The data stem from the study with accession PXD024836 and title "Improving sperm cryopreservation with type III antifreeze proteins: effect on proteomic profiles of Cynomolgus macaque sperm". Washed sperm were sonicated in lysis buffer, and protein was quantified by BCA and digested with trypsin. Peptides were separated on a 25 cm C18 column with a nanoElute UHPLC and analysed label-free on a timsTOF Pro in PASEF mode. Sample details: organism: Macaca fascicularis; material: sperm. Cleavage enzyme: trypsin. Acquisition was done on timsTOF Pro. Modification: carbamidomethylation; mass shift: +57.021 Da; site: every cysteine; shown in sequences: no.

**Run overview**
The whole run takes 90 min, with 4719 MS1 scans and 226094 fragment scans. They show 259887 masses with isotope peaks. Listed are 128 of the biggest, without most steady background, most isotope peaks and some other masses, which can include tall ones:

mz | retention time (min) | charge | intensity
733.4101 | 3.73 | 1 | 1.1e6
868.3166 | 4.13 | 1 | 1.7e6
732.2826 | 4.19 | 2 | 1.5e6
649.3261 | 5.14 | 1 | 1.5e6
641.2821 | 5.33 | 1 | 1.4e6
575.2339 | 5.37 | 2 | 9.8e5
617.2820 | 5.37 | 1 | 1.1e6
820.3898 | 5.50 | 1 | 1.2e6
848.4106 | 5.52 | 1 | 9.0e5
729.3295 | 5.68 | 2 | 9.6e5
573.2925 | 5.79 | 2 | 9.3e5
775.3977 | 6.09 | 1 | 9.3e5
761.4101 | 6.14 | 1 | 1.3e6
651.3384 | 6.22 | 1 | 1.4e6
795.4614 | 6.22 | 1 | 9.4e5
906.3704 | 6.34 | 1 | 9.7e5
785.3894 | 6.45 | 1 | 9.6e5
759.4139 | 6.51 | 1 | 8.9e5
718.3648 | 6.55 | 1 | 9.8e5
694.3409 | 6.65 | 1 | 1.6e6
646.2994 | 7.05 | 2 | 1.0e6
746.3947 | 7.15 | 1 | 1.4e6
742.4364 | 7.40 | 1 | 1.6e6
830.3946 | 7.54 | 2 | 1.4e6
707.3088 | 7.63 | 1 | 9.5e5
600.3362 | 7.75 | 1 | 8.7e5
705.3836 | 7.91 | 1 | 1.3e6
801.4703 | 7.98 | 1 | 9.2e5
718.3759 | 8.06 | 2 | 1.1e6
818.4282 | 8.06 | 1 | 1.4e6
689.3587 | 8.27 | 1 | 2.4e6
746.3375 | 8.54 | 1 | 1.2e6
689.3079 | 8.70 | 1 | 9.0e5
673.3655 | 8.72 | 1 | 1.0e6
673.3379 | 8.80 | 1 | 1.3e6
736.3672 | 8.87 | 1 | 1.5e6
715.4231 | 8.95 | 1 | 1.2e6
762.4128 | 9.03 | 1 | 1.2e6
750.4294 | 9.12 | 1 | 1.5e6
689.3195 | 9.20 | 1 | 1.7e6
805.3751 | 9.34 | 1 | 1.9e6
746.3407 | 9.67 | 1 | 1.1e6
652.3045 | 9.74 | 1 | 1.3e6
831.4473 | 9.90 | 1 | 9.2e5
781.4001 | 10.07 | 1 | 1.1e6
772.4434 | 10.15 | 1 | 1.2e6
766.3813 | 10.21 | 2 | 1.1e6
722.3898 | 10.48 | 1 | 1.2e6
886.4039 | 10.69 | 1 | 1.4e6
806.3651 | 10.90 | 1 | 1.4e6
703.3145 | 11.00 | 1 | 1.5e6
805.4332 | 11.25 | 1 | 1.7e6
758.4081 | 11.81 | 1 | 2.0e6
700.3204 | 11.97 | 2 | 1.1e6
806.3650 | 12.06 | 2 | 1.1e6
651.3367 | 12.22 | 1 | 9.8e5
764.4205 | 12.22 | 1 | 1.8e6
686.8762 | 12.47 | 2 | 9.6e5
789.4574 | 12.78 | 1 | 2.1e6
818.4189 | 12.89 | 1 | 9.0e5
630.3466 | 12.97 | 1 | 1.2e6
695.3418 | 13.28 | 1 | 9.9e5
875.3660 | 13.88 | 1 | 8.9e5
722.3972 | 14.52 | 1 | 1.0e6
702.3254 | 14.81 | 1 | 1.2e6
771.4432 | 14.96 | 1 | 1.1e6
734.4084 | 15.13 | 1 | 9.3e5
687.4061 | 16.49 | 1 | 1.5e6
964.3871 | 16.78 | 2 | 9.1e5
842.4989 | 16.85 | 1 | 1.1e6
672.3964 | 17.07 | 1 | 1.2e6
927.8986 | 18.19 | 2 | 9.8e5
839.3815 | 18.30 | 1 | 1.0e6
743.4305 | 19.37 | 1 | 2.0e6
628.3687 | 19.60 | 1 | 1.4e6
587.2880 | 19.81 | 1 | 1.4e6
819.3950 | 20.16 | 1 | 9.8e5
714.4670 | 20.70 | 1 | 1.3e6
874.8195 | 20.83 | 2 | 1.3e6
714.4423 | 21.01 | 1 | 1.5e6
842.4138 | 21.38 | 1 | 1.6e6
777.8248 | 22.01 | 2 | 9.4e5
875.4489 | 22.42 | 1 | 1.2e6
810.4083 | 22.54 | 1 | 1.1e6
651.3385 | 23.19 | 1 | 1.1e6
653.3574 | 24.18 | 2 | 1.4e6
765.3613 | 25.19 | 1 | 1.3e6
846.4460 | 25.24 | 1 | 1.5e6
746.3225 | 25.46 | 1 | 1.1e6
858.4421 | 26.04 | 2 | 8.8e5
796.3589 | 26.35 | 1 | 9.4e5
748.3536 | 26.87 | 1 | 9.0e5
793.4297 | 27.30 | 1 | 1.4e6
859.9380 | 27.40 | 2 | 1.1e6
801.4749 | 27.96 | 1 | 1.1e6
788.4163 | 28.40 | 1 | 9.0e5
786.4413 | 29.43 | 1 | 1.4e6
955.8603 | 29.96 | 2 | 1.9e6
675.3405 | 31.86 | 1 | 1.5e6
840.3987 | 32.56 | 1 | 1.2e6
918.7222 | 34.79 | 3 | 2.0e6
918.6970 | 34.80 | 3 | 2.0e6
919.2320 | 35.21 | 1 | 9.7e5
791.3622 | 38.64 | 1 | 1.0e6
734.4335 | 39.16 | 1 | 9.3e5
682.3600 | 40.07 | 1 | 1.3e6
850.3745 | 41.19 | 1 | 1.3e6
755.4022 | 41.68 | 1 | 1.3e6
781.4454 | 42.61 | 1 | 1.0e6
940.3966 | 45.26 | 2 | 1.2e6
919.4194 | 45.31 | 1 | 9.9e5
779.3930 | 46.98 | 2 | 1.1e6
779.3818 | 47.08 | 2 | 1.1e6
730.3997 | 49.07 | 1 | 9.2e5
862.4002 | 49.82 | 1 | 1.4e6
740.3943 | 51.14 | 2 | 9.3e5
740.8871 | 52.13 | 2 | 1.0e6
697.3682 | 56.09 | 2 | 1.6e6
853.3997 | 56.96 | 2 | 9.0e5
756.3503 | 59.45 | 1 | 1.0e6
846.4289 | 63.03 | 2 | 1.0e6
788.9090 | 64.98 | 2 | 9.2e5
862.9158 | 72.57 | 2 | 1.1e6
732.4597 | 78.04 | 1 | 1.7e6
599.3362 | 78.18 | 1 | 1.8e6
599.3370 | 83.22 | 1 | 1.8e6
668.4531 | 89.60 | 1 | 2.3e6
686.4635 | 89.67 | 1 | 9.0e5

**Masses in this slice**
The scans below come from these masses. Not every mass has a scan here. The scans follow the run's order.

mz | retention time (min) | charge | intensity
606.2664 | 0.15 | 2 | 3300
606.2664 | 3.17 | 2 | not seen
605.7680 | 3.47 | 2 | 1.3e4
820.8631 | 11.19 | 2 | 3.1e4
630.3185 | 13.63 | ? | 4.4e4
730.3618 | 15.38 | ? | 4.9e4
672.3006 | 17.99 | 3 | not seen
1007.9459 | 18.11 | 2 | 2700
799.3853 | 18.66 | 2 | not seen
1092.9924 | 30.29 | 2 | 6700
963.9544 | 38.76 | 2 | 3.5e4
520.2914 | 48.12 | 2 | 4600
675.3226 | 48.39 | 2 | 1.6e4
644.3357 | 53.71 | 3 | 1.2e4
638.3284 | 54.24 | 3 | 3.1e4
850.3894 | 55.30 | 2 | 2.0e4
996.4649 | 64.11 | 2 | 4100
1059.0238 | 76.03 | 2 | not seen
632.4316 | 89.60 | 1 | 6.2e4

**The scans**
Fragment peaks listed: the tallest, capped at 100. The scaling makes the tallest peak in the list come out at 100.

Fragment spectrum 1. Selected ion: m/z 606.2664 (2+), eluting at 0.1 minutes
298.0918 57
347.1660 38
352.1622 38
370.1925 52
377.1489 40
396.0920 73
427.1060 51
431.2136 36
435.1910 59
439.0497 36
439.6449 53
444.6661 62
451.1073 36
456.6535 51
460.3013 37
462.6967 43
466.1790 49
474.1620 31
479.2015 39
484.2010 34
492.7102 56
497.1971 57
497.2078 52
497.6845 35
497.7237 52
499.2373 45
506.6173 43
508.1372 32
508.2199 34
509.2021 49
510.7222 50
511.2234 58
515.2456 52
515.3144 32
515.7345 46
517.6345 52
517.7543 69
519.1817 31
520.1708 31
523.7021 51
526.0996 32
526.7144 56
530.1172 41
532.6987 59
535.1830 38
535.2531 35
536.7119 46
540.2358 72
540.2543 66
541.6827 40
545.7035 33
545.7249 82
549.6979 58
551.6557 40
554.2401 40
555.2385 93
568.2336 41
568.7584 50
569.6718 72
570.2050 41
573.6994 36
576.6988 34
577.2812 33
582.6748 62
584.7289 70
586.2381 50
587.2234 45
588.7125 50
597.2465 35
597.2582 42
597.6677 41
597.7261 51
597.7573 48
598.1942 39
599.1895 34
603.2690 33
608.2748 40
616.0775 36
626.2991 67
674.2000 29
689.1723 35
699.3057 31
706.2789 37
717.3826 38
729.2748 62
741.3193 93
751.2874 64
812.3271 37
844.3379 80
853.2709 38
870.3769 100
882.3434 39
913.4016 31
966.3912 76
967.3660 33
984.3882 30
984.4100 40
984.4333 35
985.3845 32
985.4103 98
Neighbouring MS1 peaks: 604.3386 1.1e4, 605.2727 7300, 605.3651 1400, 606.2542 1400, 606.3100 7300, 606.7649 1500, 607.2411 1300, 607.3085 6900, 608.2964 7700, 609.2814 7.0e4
Fragment assignments: -
Suggested sequence: not identified

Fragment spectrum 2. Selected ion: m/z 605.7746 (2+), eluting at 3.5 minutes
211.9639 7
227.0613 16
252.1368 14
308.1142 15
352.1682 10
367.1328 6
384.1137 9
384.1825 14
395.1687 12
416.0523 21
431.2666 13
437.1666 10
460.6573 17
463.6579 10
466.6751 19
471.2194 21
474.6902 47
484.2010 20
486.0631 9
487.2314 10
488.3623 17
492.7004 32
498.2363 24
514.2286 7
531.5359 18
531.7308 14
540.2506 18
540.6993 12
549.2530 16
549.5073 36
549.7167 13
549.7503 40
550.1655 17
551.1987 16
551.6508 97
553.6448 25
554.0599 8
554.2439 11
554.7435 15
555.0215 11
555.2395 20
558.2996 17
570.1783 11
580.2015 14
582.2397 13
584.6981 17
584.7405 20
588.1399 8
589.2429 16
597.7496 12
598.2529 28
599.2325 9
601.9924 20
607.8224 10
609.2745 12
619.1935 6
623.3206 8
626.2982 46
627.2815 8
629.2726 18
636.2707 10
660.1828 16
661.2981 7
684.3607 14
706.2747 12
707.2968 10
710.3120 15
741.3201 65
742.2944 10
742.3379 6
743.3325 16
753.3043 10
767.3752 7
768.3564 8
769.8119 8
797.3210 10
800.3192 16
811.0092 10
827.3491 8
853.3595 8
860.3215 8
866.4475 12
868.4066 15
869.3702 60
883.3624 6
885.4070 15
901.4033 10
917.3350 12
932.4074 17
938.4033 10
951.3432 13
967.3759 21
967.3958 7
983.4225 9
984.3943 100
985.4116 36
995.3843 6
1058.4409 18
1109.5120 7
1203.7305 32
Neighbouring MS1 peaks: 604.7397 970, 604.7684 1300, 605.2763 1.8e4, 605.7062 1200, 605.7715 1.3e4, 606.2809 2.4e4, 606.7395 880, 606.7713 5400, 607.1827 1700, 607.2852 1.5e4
Fragment assignments: {"y4": 498.2363, "y5 +Q": 626.2982, "y6 +D": 741.3201, "y7 +Q": 869.3702, "y8 +N": 983.4225, "y3-NH3": 352.1682, "y5-NH3": 609.2745, "y9-NH3(2+)": 540.2506}
Suggested sequence: NLNQDQEHGR
Probability: 90%
Alternative assignments: none

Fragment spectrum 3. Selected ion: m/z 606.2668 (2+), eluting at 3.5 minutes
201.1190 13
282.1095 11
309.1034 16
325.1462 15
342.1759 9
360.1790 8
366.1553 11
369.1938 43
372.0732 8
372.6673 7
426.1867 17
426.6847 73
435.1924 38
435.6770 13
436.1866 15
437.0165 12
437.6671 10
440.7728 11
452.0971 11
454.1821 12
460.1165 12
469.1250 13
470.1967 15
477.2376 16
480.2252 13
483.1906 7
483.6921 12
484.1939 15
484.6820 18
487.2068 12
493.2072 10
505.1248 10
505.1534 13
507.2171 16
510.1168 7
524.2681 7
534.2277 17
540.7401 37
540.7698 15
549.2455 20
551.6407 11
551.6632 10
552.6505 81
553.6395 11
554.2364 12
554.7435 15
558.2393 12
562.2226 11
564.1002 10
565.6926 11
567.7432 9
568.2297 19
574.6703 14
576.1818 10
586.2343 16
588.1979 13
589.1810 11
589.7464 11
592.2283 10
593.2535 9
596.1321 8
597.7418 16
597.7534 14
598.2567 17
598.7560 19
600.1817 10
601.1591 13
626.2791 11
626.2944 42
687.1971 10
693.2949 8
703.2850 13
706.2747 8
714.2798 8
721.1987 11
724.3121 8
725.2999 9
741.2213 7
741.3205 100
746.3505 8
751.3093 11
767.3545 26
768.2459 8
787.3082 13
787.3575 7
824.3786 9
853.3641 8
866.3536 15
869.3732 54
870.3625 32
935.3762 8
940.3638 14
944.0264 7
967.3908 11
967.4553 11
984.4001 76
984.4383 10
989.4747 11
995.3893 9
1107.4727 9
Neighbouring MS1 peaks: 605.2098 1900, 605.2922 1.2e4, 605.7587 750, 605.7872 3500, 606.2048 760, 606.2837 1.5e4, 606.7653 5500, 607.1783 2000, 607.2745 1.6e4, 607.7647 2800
Against scan 2, this peptide measures about 0.98 Da heavier. The peaks in common include scan 2's y5 and y6. Moved by the same mass: scan 2's y7 to 870.3625, y8 to 984.4001.
Fragment assignments: {"y3 +HGR": 369.1938, "y5 +QE": 626.2944, "y6 +D": 741.3205, "y7 +Q[Deamidated]": 870.3625, "y7(2+)": 435.6770, "y8 +N": 984.4001, "y9(2+) +L": 549.2455, "b3 +NLN": 342.1759, "b5 +Q[Deamidated]D": 586.2343, "y4-H2O": 480.2252, "y7-H2O(2+)": 426.6847, "y8-NH3": 967.3908, "y8-H2O(2+)": 483.6921, "y8-NH3(2+)": 484.1939, "y9-NH3(2+)": 540.7401, "b3-NH3": 325.1462, "b4-NH3": 454.1821, "b5-H2O": 568.2297, "p-NH3(2+)": 597.7534, "p-NH3(2+) 13C": 598.2567, "p-NH3(2+) 13C2": 598.7560}
Suggested sequence: NLNQ[Deamidated]DQEHGR
Probability: 65%
Alternative assignments: NLN[Deamidated]QDQEHGR - 30%

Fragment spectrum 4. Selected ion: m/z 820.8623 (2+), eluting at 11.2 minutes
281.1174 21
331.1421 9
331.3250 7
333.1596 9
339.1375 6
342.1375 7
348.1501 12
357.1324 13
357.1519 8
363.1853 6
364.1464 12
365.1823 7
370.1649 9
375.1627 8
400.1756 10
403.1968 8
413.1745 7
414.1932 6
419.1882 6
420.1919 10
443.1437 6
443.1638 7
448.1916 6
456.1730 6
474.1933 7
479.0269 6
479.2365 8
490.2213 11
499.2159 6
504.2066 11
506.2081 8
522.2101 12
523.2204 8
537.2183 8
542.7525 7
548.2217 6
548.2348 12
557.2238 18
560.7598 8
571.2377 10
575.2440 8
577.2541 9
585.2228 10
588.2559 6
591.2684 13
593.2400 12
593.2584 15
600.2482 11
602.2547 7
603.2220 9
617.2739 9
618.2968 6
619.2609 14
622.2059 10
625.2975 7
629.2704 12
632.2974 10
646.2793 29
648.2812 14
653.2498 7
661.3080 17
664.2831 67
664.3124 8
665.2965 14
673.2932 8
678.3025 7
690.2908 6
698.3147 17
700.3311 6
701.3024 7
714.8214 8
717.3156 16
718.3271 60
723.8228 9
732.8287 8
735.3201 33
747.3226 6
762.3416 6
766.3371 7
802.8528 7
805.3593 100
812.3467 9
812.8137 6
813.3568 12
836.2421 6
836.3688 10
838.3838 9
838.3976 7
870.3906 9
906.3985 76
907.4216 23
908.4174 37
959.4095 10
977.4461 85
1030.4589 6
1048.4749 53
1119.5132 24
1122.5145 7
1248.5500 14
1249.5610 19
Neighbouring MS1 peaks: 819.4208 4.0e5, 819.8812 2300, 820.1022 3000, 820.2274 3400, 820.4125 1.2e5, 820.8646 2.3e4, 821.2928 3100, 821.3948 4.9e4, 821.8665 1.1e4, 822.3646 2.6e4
Fragment assignments: {"y3 +SEK": 363.1853, "y7": 661.3080, "y8 +G": 718.3271, "y9 +S": 805.3593, "y10 +T": 906.3985, "y11 +A": 977.4461, "y12 +A": 1048.4749, "y13 +A": 1119.5132, "y14 +E": 1248.5500, "y15(2+) +F": 698.3147, "b5": 522.2101, "b6 +A": 593.2400, "b7 +A": 664.2831, "b8 +A": 735.3201, "b9 +T": 836.3688, "y4-H2O": 414.1932, "y8-NH3": 701.3024, "y12-H2O": 1030.4589, "y16-H2O(2+)": 732.8287, "b4-H2O": 375.1627, "b5-H2O": 504.2066, "b6-H2O": 575.2440, "b7-H2O": 646.2793, "b8-H2O": 717.3156, "p-NH3(2+)": 812.3467, "FEA internal": 348.1501, "SFE internal": 364.1464, "FEAA internal": 419.1882, "y14 13C": 1249.5610}
Suggested sequence: GTSFEAAATSGGTAS[Dehydrated]SEK
Probability: 45%
Alternative assignments: GTSFEAAATSGGT[Dehydrated]ASSEK - 25%; GTSFEAAATSGGTASS[Dehydrated]EK - 10%; GTSFEAAATSGGTASSE[Dehydrated]K - 10%

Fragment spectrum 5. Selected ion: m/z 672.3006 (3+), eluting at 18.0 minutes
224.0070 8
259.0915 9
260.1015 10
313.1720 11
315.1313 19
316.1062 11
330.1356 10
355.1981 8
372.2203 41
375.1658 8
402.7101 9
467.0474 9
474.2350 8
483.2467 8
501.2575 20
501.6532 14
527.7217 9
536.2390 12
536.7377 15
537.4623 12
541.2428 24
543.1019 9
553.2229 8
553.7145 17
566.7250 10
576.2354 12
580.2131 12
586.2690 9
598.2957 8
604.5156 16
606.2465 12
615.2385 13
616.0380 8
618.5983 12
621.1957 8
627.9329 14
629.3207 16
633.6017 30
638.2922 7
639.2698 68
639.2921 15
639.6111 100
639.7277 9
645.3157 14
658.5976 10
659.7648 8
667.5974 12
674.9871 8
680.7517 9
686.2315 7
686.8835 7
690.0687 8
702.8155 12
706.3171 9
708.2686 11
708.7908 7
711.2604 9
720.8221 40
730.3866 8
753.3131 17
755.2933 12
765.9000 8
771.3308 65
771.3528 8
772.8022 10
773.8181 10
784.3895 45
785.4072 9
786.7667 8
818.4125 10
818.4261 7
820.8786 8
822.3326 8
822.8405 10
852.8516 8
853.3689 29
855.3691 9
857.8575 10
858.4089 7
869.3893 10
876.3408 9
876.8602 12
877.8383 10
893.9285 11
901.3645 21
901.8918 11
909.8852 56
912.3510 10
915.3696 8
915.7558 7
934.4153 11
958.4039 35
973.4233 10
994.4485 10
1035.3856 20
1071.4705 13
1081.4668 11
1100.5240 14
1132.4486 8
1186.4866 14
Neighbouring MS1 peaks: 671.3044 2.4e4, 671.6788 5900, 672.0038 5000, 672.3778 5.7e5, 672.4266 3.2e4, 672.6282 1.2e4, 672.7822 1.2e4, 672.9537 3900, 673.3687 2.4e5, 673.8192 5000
Fragment assignments: {"y3 +PQK": 372.2203, "y4 +E": 501.2575, "y6 +PW": 784.3895, "y8 +HC": 1081.4668, "y8(2+)": 541.2428, "y12(2+)": 720.8221, "y13(2+) +T": 771.3308, "y14(2+) +Y": 852.8516, "y15(2+) +N": 909.8852, "y16(2+) +P": 958.4039, "b4": 474.2350, "b9": 934.4153, "b10 +H": 1071.4705, "b10(2+)": 536.2390, "b14(2+)": 822.3326, "y3-NH3": 355.1981, "y4-H2O": 483.2467, "y15-NH3(2+)": 901.3645, "b10-NH3(2+)": 527.7217, "b10(2+) 13C": 536.7377, "b14(2+) 13C": 822.8405}
Suggested sequence: VPNYTSGSQHCPWEPQK
Probability: 99%
Alternative assignments: none

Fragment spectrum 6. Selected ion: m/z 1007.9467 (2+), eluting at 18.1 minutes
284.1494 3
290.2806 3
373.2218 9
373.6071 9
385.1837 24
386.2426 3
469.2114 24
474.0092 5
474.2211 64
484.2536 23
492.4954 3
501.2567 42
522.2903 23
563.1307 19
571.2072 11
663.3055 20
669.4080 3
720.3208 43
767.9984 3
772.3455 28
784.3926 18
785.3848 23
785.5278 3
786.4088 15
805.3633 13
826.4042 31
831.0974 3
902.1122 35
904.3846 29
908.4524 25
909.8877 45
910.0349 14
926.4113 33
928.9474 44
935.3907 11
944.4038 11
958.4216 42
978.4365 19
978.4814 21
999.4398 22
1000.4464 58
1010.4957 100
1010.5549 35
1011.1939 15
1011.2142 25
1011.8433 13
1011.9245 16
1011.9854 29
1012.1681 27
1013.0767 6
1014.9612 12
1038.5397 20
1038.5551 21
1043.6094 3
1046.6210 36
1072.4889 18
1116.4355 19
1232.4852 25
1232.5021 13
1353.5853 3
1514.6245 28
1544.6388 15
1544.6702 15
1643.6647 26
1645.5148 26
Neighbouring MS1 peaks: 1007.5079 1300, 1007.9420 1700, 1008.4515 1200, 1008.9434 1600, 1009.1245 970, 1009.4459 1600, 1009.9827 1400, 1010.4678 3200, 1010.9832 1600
Same neutral mass as scan 5, at another charge and at about the same time. The peaks in common include that scan's y4, y6, y15(2+) and y16(2+).
Fragment assignments: {"y4": 501.2567, "y6 +PW": 784.3926, "y7 +C": 944.4038, "y11": 1353.5853, "y15(2+)": 909.8877, "y16(2+) +P": 958.4216, "b4": 474.2211, "b13": 1514.6245, "b14 +E": 1643.6647, "y7-H2O": 926.4113, "p-NH3(2+)": 999.4398}
Suggested sequence: VPNYTSGSQHCPWEPQK
Probability: 90%
Alternative assignments: none

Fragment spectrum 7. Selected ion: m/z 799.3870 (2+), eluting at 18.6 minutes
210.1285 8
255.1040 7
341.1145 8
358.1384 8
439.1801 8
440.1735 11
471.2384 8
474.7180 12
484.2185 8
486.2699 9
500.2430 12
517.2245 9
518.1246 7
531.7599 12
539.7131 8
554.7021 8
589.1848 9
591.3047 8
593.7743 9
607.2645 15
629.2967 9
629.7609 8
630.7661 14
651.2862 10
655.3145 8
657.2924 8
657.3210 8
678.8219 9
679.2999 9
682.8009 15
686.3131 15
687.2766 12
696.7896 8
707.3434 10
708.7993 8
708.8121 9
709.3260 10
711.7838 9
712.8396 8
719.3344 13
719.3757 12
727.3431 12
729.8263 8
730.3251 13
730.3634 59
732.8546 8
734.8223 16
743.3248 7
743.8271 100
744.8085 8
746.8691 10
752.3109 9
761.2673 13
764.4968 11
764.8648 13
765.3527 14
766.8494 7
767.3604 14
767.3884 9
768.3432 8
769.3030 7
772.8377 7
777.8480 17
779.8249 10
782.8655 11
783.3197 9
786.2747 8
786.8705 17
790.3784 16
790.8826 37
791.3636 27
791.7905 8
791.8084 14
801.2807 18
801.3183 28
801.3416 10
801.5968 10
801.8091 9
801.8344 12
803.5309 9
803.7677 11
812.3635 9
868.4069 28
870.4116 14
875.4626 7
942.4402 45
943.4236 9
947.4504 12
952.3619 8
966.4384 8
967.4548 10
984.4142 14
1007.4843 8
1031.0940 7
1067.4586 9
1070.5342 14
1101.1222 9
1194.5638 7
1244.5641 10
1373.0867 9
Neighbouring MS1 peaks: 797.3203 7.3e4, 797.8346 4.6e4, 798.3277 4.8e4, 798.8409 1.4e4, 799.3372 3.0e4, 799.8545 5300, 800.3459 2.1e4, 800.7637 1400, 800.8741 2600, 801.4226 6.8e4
Fragment assignments: {"y6": 730.3634, "y8 +PD": 942.4402, "y9 +K": 1070.5342, "b9": 868.4069, "b5-NH3": 440.1735, "b10-H2O": 947.4504, "b10-NH3(2+)": 474.7180, "p-H2O(2+)": 790.3784, "PDPE internal": 439.1801}
Suggested sequence: EGGNVAKPDPEVTER
Probability: 75%
Alternative assignments: none

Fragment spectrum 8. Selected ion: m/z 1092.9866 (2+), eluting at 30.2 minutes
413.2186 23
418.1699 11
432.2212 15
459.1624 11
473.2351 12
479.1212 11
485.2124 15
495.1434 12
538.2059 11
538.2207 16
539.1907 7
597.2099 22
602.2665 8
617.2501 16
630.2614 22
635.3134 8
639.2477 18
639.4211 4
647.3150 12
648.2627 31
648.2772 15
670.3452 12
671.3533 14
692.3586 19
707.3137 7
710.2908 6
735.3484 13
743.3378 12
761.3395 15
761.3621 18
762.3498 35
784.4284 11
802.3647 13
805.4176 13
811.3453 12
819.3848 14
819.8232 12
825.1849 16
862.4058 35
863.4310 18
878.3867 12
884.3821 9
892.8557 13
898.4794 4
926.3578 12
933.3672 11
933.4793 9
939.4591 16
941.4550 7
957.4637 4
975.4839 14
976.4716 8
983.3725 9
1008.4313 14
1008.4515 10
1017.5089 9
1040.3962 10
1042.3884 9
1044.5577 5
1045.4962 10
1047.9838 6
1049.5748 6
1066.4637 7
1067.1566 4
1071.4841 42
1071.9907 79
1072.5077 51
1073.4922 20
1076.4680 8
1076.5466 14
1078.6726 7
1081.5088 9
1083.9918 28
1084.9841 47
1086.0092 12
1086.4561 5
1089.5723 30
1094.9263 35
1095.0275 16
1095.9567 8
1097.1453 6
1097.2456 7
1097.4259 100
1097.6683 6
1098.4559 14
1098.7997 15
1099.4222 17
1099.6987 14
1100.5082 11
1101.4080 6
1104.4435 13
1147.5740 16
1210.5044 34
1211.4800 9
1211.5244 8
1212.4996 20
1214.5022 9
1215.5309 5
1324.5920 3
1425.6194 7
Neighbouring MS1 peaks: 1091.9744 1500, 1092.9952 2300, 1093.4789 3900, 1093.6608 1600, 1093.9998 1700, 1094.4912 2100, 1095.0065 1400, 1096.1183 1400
Fragment assignments: {"y4": 538.2059, "y5 +T": 639.2477, "y6 +A": 710.2908, "y7 +T": 811.3453, "y8 +D": 926.3578, "y9 +G": 983.3725, "y10 +G": 1040.3962, "y11 +G": 1097.4259, "y12 +I": 1210.5044, "b6": 648.2772, "b7 +I": 761.3621, "b8 +T": 862.4058, "b9 +I": 975.4839, "b4-H2O": 413.2186, "b6-H2O": 630.2614, "b7-H2O": 743.3378, "b9-H2O": 957.4637, "p-H2O(2+)": 1083.9918}
Suggested sequence: ATSK[Carbamyl]GCITIIGGGDTATCCAK
Probability: 80%
Alternative assignments: [Carbamyl]-ATSKGCITIIGGGDTATCCAK - 5%

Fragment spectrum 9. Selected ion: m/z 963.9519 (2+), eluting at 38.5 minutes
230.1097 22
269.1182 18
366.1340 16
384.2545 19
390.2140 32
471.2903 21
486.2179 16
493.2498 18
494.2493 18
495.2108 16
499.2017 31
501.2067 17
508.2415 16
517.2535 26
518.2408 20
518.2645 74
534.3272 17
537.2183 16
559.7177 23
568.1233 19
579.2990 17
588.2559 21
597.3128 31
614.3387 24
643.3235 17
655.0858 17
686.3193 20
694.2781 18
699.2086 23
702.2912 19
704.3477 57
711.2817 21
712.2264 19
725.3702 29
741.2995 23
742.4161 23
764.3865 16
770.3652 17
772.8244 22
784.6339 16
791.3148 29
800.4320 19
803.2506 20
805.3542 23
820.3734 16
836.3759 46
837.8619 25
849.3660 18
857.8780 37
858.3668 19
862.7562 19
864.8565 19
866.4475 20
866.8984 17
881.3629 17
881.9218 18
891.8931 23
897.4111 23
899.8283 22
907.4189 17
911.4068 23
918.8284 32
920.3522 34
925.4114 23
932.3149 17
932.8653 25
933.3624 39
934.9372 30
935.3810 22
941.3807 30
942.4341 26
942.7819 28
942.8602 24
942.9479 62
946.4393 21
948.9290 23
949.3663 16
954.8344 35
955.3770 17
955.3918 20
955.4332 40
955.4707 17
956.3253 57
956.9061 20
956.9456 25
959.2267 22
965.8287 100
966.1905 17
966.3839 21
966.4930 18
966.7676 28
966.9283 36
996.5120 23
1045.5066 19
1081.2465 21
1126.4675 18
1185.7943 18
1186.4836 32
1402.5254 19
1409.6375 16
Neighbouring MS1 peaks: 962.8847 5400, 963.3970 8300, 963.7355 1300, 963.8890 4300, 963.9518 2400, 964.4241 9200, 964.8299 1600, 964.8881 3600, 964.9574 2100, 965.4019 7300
Fragment assignments: {"y3 +GWK": 390.2140, "y4 +Q": 518.2645, "y5 +W": 704.3477, "y13(2+)": 857.8780, "y14(2+) +V": 907.4189, "b3 +IVK[Carbamyl]": 384.2545, "b5 +ET": 614.3387, "b6 +Q": 742.4161, "b8 +GM[Oxidation]": 946.4393, "b11 +NYW": 1409.6375, "y13-NH3(2+)": 849.3660, "b5-NH3": 597.3128, "b6-NH3": 725.3702, "p-NH3(2+)": 955.4332}
Suggested sequence: IVK[Carbamyl]ETQGM[Oxidation]NYWQGWK
Probability: 75%
Alternative assignments: [Carbamyl]-IVKETQGM[Oxidation]NYWQGWK - 5%

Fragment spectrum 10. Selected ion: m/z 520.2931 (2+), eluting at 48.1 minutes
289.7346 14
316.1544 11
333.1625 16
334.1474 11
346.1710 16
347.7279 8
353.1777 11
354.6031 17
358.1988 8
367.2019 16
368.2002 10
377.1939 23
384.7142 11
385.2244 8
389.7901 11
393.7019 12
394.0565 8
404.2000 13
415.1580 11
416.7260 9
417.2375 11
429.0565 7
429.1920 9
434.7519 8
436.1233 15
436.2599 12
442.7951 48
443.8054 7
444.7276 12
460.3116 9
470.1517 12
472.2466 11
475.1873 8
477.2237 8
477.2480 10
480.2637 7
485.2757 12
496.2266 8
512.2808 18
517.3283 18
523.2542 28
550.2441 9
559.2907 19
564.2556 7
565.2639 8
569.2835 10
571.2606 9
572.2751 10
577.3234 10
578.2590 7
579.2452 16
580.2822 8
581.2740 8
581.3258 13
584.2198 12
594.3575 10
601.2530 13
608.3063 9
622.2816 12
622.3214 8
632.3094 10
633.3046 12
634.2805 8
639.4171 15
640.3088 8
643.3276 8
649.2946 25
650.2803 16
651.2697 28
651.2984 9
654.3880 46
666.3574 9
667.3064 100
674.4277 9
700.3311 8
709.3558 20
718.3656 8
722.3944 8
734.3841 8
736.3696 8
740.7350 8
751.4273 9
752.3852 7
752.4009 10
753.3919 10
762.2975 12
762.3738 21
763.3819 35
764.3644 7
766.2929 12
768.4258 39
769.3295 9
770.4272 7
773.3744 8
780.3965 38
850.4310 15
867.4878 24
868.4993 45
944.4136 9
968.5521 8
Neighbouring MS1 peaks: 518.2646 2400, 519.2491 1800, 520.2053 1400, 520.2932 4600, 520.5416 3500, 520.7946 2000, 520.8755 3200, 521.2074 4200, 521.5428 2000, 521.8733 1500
Fragment assignments: {"y4": 460.3116, "y5 +G": 517.3283, "y6 +H": 654.3880, "y7 +N": 768.4258, "y7(2+)": 384.7142, "y8 +V": 867.4878, "y9 +T": 968.5521, "b5": 523.2542, "b6 +G": 580.2822, "b7 +S": 667.3064, "b8 +I": 780.3965, "b7-H2O": 649.2946, "b7-NH3": 650.2803, "b8-H2O": 762.3738, "b8-NH3": 763.3819, "a8": 752.4009}
Suggested sequence: ATVNHGSIIK
Probability: 99%
Alternative assignments: none

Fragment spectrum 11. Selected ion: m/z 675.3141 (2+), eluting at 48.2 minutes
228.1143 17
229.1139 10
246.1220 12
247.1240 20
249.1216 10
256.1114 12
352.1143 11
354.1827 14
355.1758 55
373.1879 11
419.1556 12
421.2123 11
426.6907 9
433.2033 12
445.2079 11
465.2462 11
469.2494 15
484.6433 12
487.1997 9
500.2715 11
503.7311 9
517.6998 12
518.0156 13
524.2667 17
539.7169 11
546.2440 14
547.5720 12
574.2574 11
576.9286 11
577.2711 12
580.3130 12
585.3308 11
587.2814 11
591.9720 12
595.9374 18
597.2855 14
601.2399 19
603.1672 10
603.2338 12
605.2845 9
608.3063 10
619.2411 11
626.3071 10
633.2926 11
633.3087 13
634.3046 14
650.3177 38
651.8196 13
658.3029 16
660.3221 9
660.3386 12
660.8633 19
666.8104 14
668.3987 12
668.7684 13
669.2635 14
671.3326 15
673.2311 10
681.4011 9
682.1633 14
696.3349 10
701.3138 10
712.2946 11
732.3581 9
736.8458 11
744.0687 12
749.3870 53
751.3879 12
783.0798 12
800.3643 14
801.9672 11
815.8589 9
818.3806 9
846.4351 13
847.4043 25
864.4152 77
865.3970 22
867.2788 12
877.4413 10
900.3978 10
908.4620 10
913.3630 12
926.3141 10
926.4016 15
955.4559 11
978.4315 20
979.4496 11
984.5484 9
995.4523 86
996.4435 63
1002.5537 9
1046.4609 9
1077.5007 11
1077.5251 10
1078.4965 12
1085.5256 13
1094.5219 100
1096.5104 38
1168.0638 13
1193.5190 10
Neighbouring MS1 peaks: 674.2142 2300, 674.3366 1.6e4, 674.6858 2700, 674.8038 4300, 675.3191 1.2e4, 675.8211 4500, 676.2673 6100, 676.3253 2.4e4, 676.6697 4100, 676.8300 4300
Fragment assignments: -
Suggested sequence: no peptide assigned

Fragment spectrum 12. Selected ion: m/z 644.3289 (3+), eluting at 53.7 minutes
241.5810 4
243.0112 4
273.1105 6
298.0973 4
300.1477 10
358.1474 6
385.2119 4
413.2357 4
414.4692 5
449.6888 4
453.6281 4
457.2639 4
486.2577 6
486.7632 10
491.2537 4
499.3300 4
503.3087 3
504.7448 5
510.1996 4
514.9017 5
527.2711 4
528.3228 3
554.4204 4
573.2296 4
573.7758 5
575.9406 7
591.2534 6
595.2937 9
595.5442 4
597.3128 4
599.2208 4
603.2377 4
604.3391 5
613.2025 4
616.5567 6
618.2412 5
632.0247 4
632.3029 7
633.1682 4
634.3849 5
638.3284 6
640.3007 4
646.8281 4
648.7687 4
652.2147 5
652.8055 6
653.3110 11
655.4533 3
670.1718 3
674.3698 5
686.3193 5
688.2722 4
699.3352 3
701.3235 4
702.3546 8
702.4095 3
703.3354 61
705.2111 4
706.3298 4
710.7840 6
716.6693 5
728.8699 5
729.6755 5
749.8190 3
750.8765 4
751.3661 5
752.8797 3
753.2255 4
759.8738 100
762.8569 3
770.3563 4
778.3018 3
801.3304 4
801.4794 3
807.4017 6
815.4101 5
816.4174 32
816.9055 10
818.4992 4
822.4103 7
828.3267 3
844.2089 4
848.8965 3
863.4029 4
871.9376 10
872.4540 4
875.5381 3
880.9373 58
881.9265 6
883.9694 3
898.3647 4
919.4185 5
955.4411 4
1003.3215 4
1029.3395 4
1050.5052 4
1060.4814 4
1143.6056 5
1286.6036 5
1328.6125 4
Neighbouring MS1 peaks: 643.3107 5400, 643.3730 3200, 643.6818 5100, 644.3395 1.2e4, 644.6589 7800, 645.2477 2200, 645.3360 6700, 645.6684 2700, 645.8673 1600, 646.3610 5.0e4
Fragment assignments: {"y7": 815.4101, "y8(2+) +R": 486.2577, "y10(2+) +MS": 595.2937, "y11(2+) +D": 652.8055, "y12(2+) +T": 703.3354, "y13(2+) +L": 759.8738, "y14(2+) +I": 816.4174, "y15(2+) +E": 880.9373, "b3 +GIE": 300.1477, "b4 +I": 413.2357, "y11-H2O": 1286.6036, "y13-H2O(2+)": 750.8765, "y13-NH3(2+)": 751.3661, "y14-H2O(2+)": 807.4017, "y15-H2O(2+)": 871.9376, "p-H2O(3+)": 638.3284, "EILT internal": 457.2639}
Suggested sequence: GIEILTDMSRPVELSDR
Probability: 99%
Alternative assignments: none

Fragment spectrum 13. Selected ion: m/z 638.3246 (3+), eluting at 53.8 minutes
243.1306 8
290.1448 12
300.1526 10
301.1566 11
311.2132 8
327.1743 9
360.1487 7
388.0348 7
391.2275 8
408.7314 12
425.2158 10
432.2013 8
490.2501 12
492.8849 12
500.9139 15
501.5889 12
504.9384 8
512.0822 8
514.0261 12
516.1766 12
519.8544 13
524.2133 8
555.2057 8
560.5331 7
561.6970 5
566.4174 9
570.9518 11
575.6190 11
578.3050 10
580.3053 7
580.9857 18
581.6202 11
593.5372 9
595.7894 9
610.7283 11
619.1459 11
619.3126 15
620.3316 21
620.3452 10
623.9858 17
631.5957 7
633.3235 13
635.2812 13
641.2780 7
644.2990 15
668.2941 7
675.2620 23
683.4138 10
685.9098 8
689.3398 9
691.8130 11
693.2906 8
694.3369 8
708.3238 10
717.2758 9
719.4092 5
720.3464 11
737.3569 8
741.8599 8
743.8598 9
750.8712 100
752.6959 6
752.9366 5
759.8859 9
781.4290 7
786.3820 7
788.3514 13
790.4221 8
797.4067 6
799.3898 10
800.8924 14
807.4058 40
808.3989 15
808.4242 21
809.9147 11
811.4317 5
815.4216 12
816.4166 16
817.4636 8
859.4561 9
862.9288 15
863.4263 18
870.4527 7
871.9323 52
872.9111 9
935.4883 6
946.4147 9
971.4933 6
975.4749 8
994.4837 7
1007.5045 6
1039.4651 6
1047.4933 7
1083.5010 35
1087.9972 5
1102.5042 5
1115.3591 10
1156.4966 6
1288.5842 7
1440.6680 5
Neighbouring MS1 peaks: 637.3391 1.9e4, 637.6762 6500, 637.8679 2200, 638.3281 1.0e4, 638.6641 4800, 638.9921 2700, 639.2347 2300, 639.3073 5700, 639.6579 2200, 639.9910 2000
Fragment assignments: {"y2 +DR": 290.1448, "y4 +LS": 490.2501, "y5 +E": 619.3126, "y7 +PV": 815.4216, "y12(2+)": 694.3369, "y13(2+) +L": 750.8712, "y14(2+) +I": 807.4058, "y15(2+) +E": 871.9323, "b3 +GIE": 300.1526, "y3-NH3": 360.1487, "y7-H2O": 797.4067, "y11-NH3(2+)": 644.2990, "y13-H2O(2+)": 741.8599, "y15-H2O(2+)": 862.9288, "y15-NH3(2+)": 863.4263, "b14-H2O(2+)": 759.8859}
Suggested sequence: GIEILT[Dehydrated]DMSRPVELSDR
Probability: 15%
Alternative assignments: GIEILTDMS[Dehydrated]RPVELSDR - 10%; GIEILTD[Dehydrated]MSRPVELSDR - 10%

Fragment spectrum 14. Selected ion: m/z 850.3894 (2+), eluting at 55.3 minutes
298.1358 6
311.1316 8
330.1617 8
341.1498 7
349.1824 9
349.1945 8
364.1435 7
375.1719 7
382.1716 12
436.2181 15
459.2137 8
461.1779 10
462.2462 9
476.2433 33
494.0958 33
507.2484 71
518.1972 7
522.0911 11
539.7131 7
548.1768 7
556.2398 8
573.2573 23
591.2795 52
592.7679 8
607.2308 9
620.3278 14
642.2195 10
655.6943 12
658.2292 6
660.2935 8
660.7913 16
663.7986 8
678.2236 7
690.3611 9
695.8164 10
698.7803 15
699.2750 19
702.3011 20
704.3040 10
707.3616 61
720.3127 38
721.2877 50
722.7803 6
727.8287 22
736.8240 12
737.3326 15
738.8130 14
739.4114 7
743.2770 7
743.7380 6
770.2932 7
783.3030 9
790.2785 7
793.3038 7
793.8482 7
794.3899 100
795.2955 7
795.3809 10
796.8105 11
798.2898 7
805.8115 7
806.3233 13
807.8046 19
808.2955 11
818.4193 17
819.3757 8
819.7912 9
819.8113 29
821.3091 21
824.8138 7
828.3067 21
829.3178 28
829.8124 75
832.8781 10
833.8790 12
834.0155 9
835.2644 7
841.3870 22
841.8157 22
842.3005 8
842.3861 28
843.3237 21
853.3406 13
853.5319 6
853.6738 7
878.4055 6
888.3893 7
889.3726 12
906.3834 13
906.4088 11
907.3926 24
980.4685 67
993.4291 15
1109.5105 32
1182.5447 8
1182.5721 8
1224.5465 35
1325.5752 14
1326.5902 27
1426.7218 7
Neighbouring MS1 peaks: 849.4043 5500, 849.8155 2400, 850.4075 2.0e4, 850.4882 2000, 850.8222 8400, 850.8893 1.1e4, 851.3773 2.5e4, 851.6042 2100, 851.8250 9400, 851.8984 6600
Fragment assignments: {"y3 +SSR": 349.1824, "y4 +S": 436.2181, "y5 +A": 507.2484, "y6 +I": 620.3278, "y7 +S": 707.3616, "y8 +S": 794.3899, "y9 +W": 980.4685, "y10 +E": 1109.5105, "y11 +D": 1224.5465, "y12 +T": 1325.5752, "y13(2+) +F": 736.8240, "y14(2+) +N": 793.8482, "b4": 476.2433, "b5 +D": 591.2795, "b6 +E": 720.3127, "b7 +W": 906.4088, "b8 +S": 993.4291, "y13-H2O(2+)": 727.8287, "b4-NH3": 459.2137, "b5-H2O": 573.2573, "b6-H2O": 702.3011, "b7-H2O": 888.3893, "b7-NH3": 889.3726, "p-H2O(2+)": 841.3870, "FTD internal": 364.1435}
Suggested sequence: LNFTDEWSSIASSSR
Probability: 99%
Alternative assignments: none

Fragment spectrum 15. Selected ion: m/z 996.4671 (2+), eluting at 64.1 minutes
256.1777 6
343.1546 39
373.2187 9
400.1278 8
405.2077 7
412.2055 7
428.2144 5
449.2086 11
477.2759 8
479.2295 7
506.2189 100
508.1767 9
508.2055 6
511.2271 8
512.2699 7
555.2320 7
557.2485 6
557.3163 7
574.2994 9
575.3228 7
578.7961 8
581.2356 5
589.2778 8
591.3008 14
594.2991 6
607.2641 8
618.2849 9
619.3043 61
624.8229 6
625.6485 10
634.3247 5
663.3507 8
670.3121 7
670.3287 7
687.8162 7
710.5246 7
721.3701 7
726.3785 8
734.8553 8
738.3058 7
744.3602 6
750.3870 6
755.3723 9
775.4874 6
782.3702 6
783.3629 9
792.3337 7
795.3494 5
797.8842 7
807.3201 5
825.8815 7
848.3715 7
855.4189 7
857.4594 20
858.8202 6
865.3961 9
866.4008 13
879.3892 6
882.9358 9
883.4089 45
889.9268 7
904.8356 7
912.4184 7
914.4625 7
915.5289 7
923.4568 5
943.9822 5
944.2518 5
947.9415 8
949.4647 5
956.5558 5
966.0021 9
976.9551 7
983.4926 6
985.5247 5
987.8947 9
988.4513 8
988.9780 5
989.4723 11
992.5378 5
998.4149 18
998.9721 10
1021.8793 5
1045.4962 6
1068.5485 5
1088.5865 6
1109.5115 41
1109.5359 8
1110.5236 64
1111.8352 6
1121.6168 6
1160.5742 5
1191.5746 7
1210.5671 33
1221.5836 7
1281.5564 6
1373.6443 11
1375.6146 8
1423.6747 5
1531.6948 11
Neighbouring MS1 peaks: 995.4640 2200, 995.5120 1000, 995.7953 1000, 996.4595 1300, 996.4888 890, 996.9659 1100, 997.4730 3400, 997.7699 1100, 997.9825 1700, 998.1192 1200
Fragment assignments: {"y6": 663.3507, "y7 +S": 750.3870, "y8 +D": 865.3961, "y10 +PF": 1109.5359, "y11 +T": 1210.5671, "y12 +Y": 1373.6443, "b3 +DVQ": 343.1546, "b4 +Y": 506.2189, "b5 +I": 619.3043, "b6 +Y": 782.3702, "b7 +T": 883.4089, "y8-NH3": 848.3715, "y13-H2O(2+)": 734.8553, "b7-NH3": 866.4008, "b9-NH3": 1110.5236, "a7": 855.4189, "QYI internal": 405.2077}
Suggested sequence: DVQYIYTPFDSSLCGVK
Probability: 99%
Alternative assignments: none

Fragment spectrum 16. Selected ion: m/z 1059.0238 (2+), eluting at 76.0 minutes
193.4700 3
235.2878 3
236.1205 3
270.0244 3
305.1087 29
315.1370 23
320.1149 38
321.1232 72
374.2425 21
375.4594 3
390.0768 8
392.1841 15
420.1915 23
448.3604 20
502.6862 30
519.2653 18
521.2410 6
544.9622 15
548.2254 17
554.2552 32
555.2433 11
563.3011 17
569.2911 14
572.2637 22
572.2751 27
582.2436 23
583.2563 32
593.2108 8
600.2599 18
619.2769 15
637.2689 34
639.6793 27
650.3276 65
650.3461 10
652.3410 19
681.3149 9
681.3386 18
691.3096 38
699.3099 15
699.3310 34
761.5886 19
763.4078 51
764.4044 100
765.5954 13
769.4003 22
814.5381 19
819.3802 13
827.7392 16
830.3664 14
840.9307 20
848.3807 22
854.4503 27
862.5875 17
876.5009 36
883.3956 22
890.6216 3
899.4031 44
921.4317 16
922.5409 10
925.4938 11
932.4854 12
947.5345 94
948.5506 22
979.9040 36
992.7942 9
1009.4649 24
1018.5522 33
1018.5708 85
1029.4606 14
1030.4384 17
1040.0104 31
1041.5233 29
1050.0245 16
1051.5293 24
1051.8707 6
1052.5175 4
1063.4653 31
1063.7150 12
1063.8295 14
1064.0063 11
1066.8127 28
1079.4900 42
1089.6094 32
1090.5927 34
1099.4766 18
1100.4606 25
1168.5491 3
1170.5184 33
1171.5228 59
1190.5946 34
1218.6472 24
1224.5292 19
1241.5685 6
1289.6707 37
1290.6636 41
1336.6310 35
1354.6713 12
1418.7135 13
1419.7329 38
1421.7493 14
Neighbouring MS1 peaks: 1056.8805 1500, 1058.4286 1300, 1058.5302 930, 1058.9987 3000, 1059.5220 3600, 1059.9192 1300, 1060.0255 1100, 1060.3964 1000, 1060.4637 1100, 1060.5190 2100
Fragment assignments: {"y5": 563.3011, "y6 +S": 650.3276, "y7 +L": 763.4078, "y8 +L": 876.5009, "y9 +A": 947.5345, "y10 +A": 1018.5708, "y11 +A": 1089.6094, "y12 +E": 1218.6472, "y13 +A": 1289.6707, "y14 +E": 1418.7135, "y16(2+) +YV": 840.9307, "b5": 600.2599, "b6 +V": 699.3310, "b8 +EA": 899.4031, "b10 +EA": 1099.4766, "b11 +A": 1170.5184, "b12 +A": 1241.5685, "b13 +L": 1354.6713, "b5-H2O": 582.2436, "b6-H2O": 681.3149, "b13-H2O": 1336.6310, "a5": 572.2637, "p-H2O(2+)": 1050.0245, "y13 13C": 1290.6636}
Suggested sequence: YSSVYVEAEAAALLSDTSLK
Probability: 99%
Alternative assignments: none

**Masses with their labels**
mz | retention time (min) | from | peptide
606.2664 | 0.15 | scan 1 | unassigned
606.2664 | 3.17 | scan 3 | NLNQ[Deamidated]DQEHGR (site uncertain)
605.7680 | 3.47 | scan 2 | NLNQDQEHGR
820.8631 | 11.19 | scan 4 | GTSFEAAATSGGTAS[Dehydrated]SEK (site uncertain)
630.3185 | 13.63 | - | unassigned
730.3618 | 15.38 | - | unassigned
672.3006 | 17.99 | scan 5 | VPNYTSGSQHCPWEPQK
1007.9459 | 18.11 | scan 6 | VPNYTSGSQHCPWEPQK
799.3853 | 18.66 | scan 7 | EGGNVAKPDPEVTER (uncertain)
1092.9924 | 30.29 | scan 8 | ATSK[Carbamyl]GCITIIGGGDTATCCAK (site uncertain)
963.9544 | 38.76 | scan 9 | IVK[Carbamyl]ETQGM[Oxidation]NYWQGWK (site uncertain)
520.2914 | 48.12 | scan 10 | ATVNHGSIIK
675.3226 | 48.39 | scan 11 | unassigned
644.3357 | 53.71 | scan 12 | GIEILTDMSRPVELSDR
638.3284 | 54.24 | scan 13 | GIEILT[Dehydrated]DMSRPVELSDR (only a guess)
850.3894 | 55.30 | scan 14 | LNFTDEWSSIASSSR
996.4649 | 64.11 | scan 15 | DVQYIYTPFDSSLCGVK
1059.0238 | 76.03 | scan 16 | YSSVYVEAEAAALLSDTSLK
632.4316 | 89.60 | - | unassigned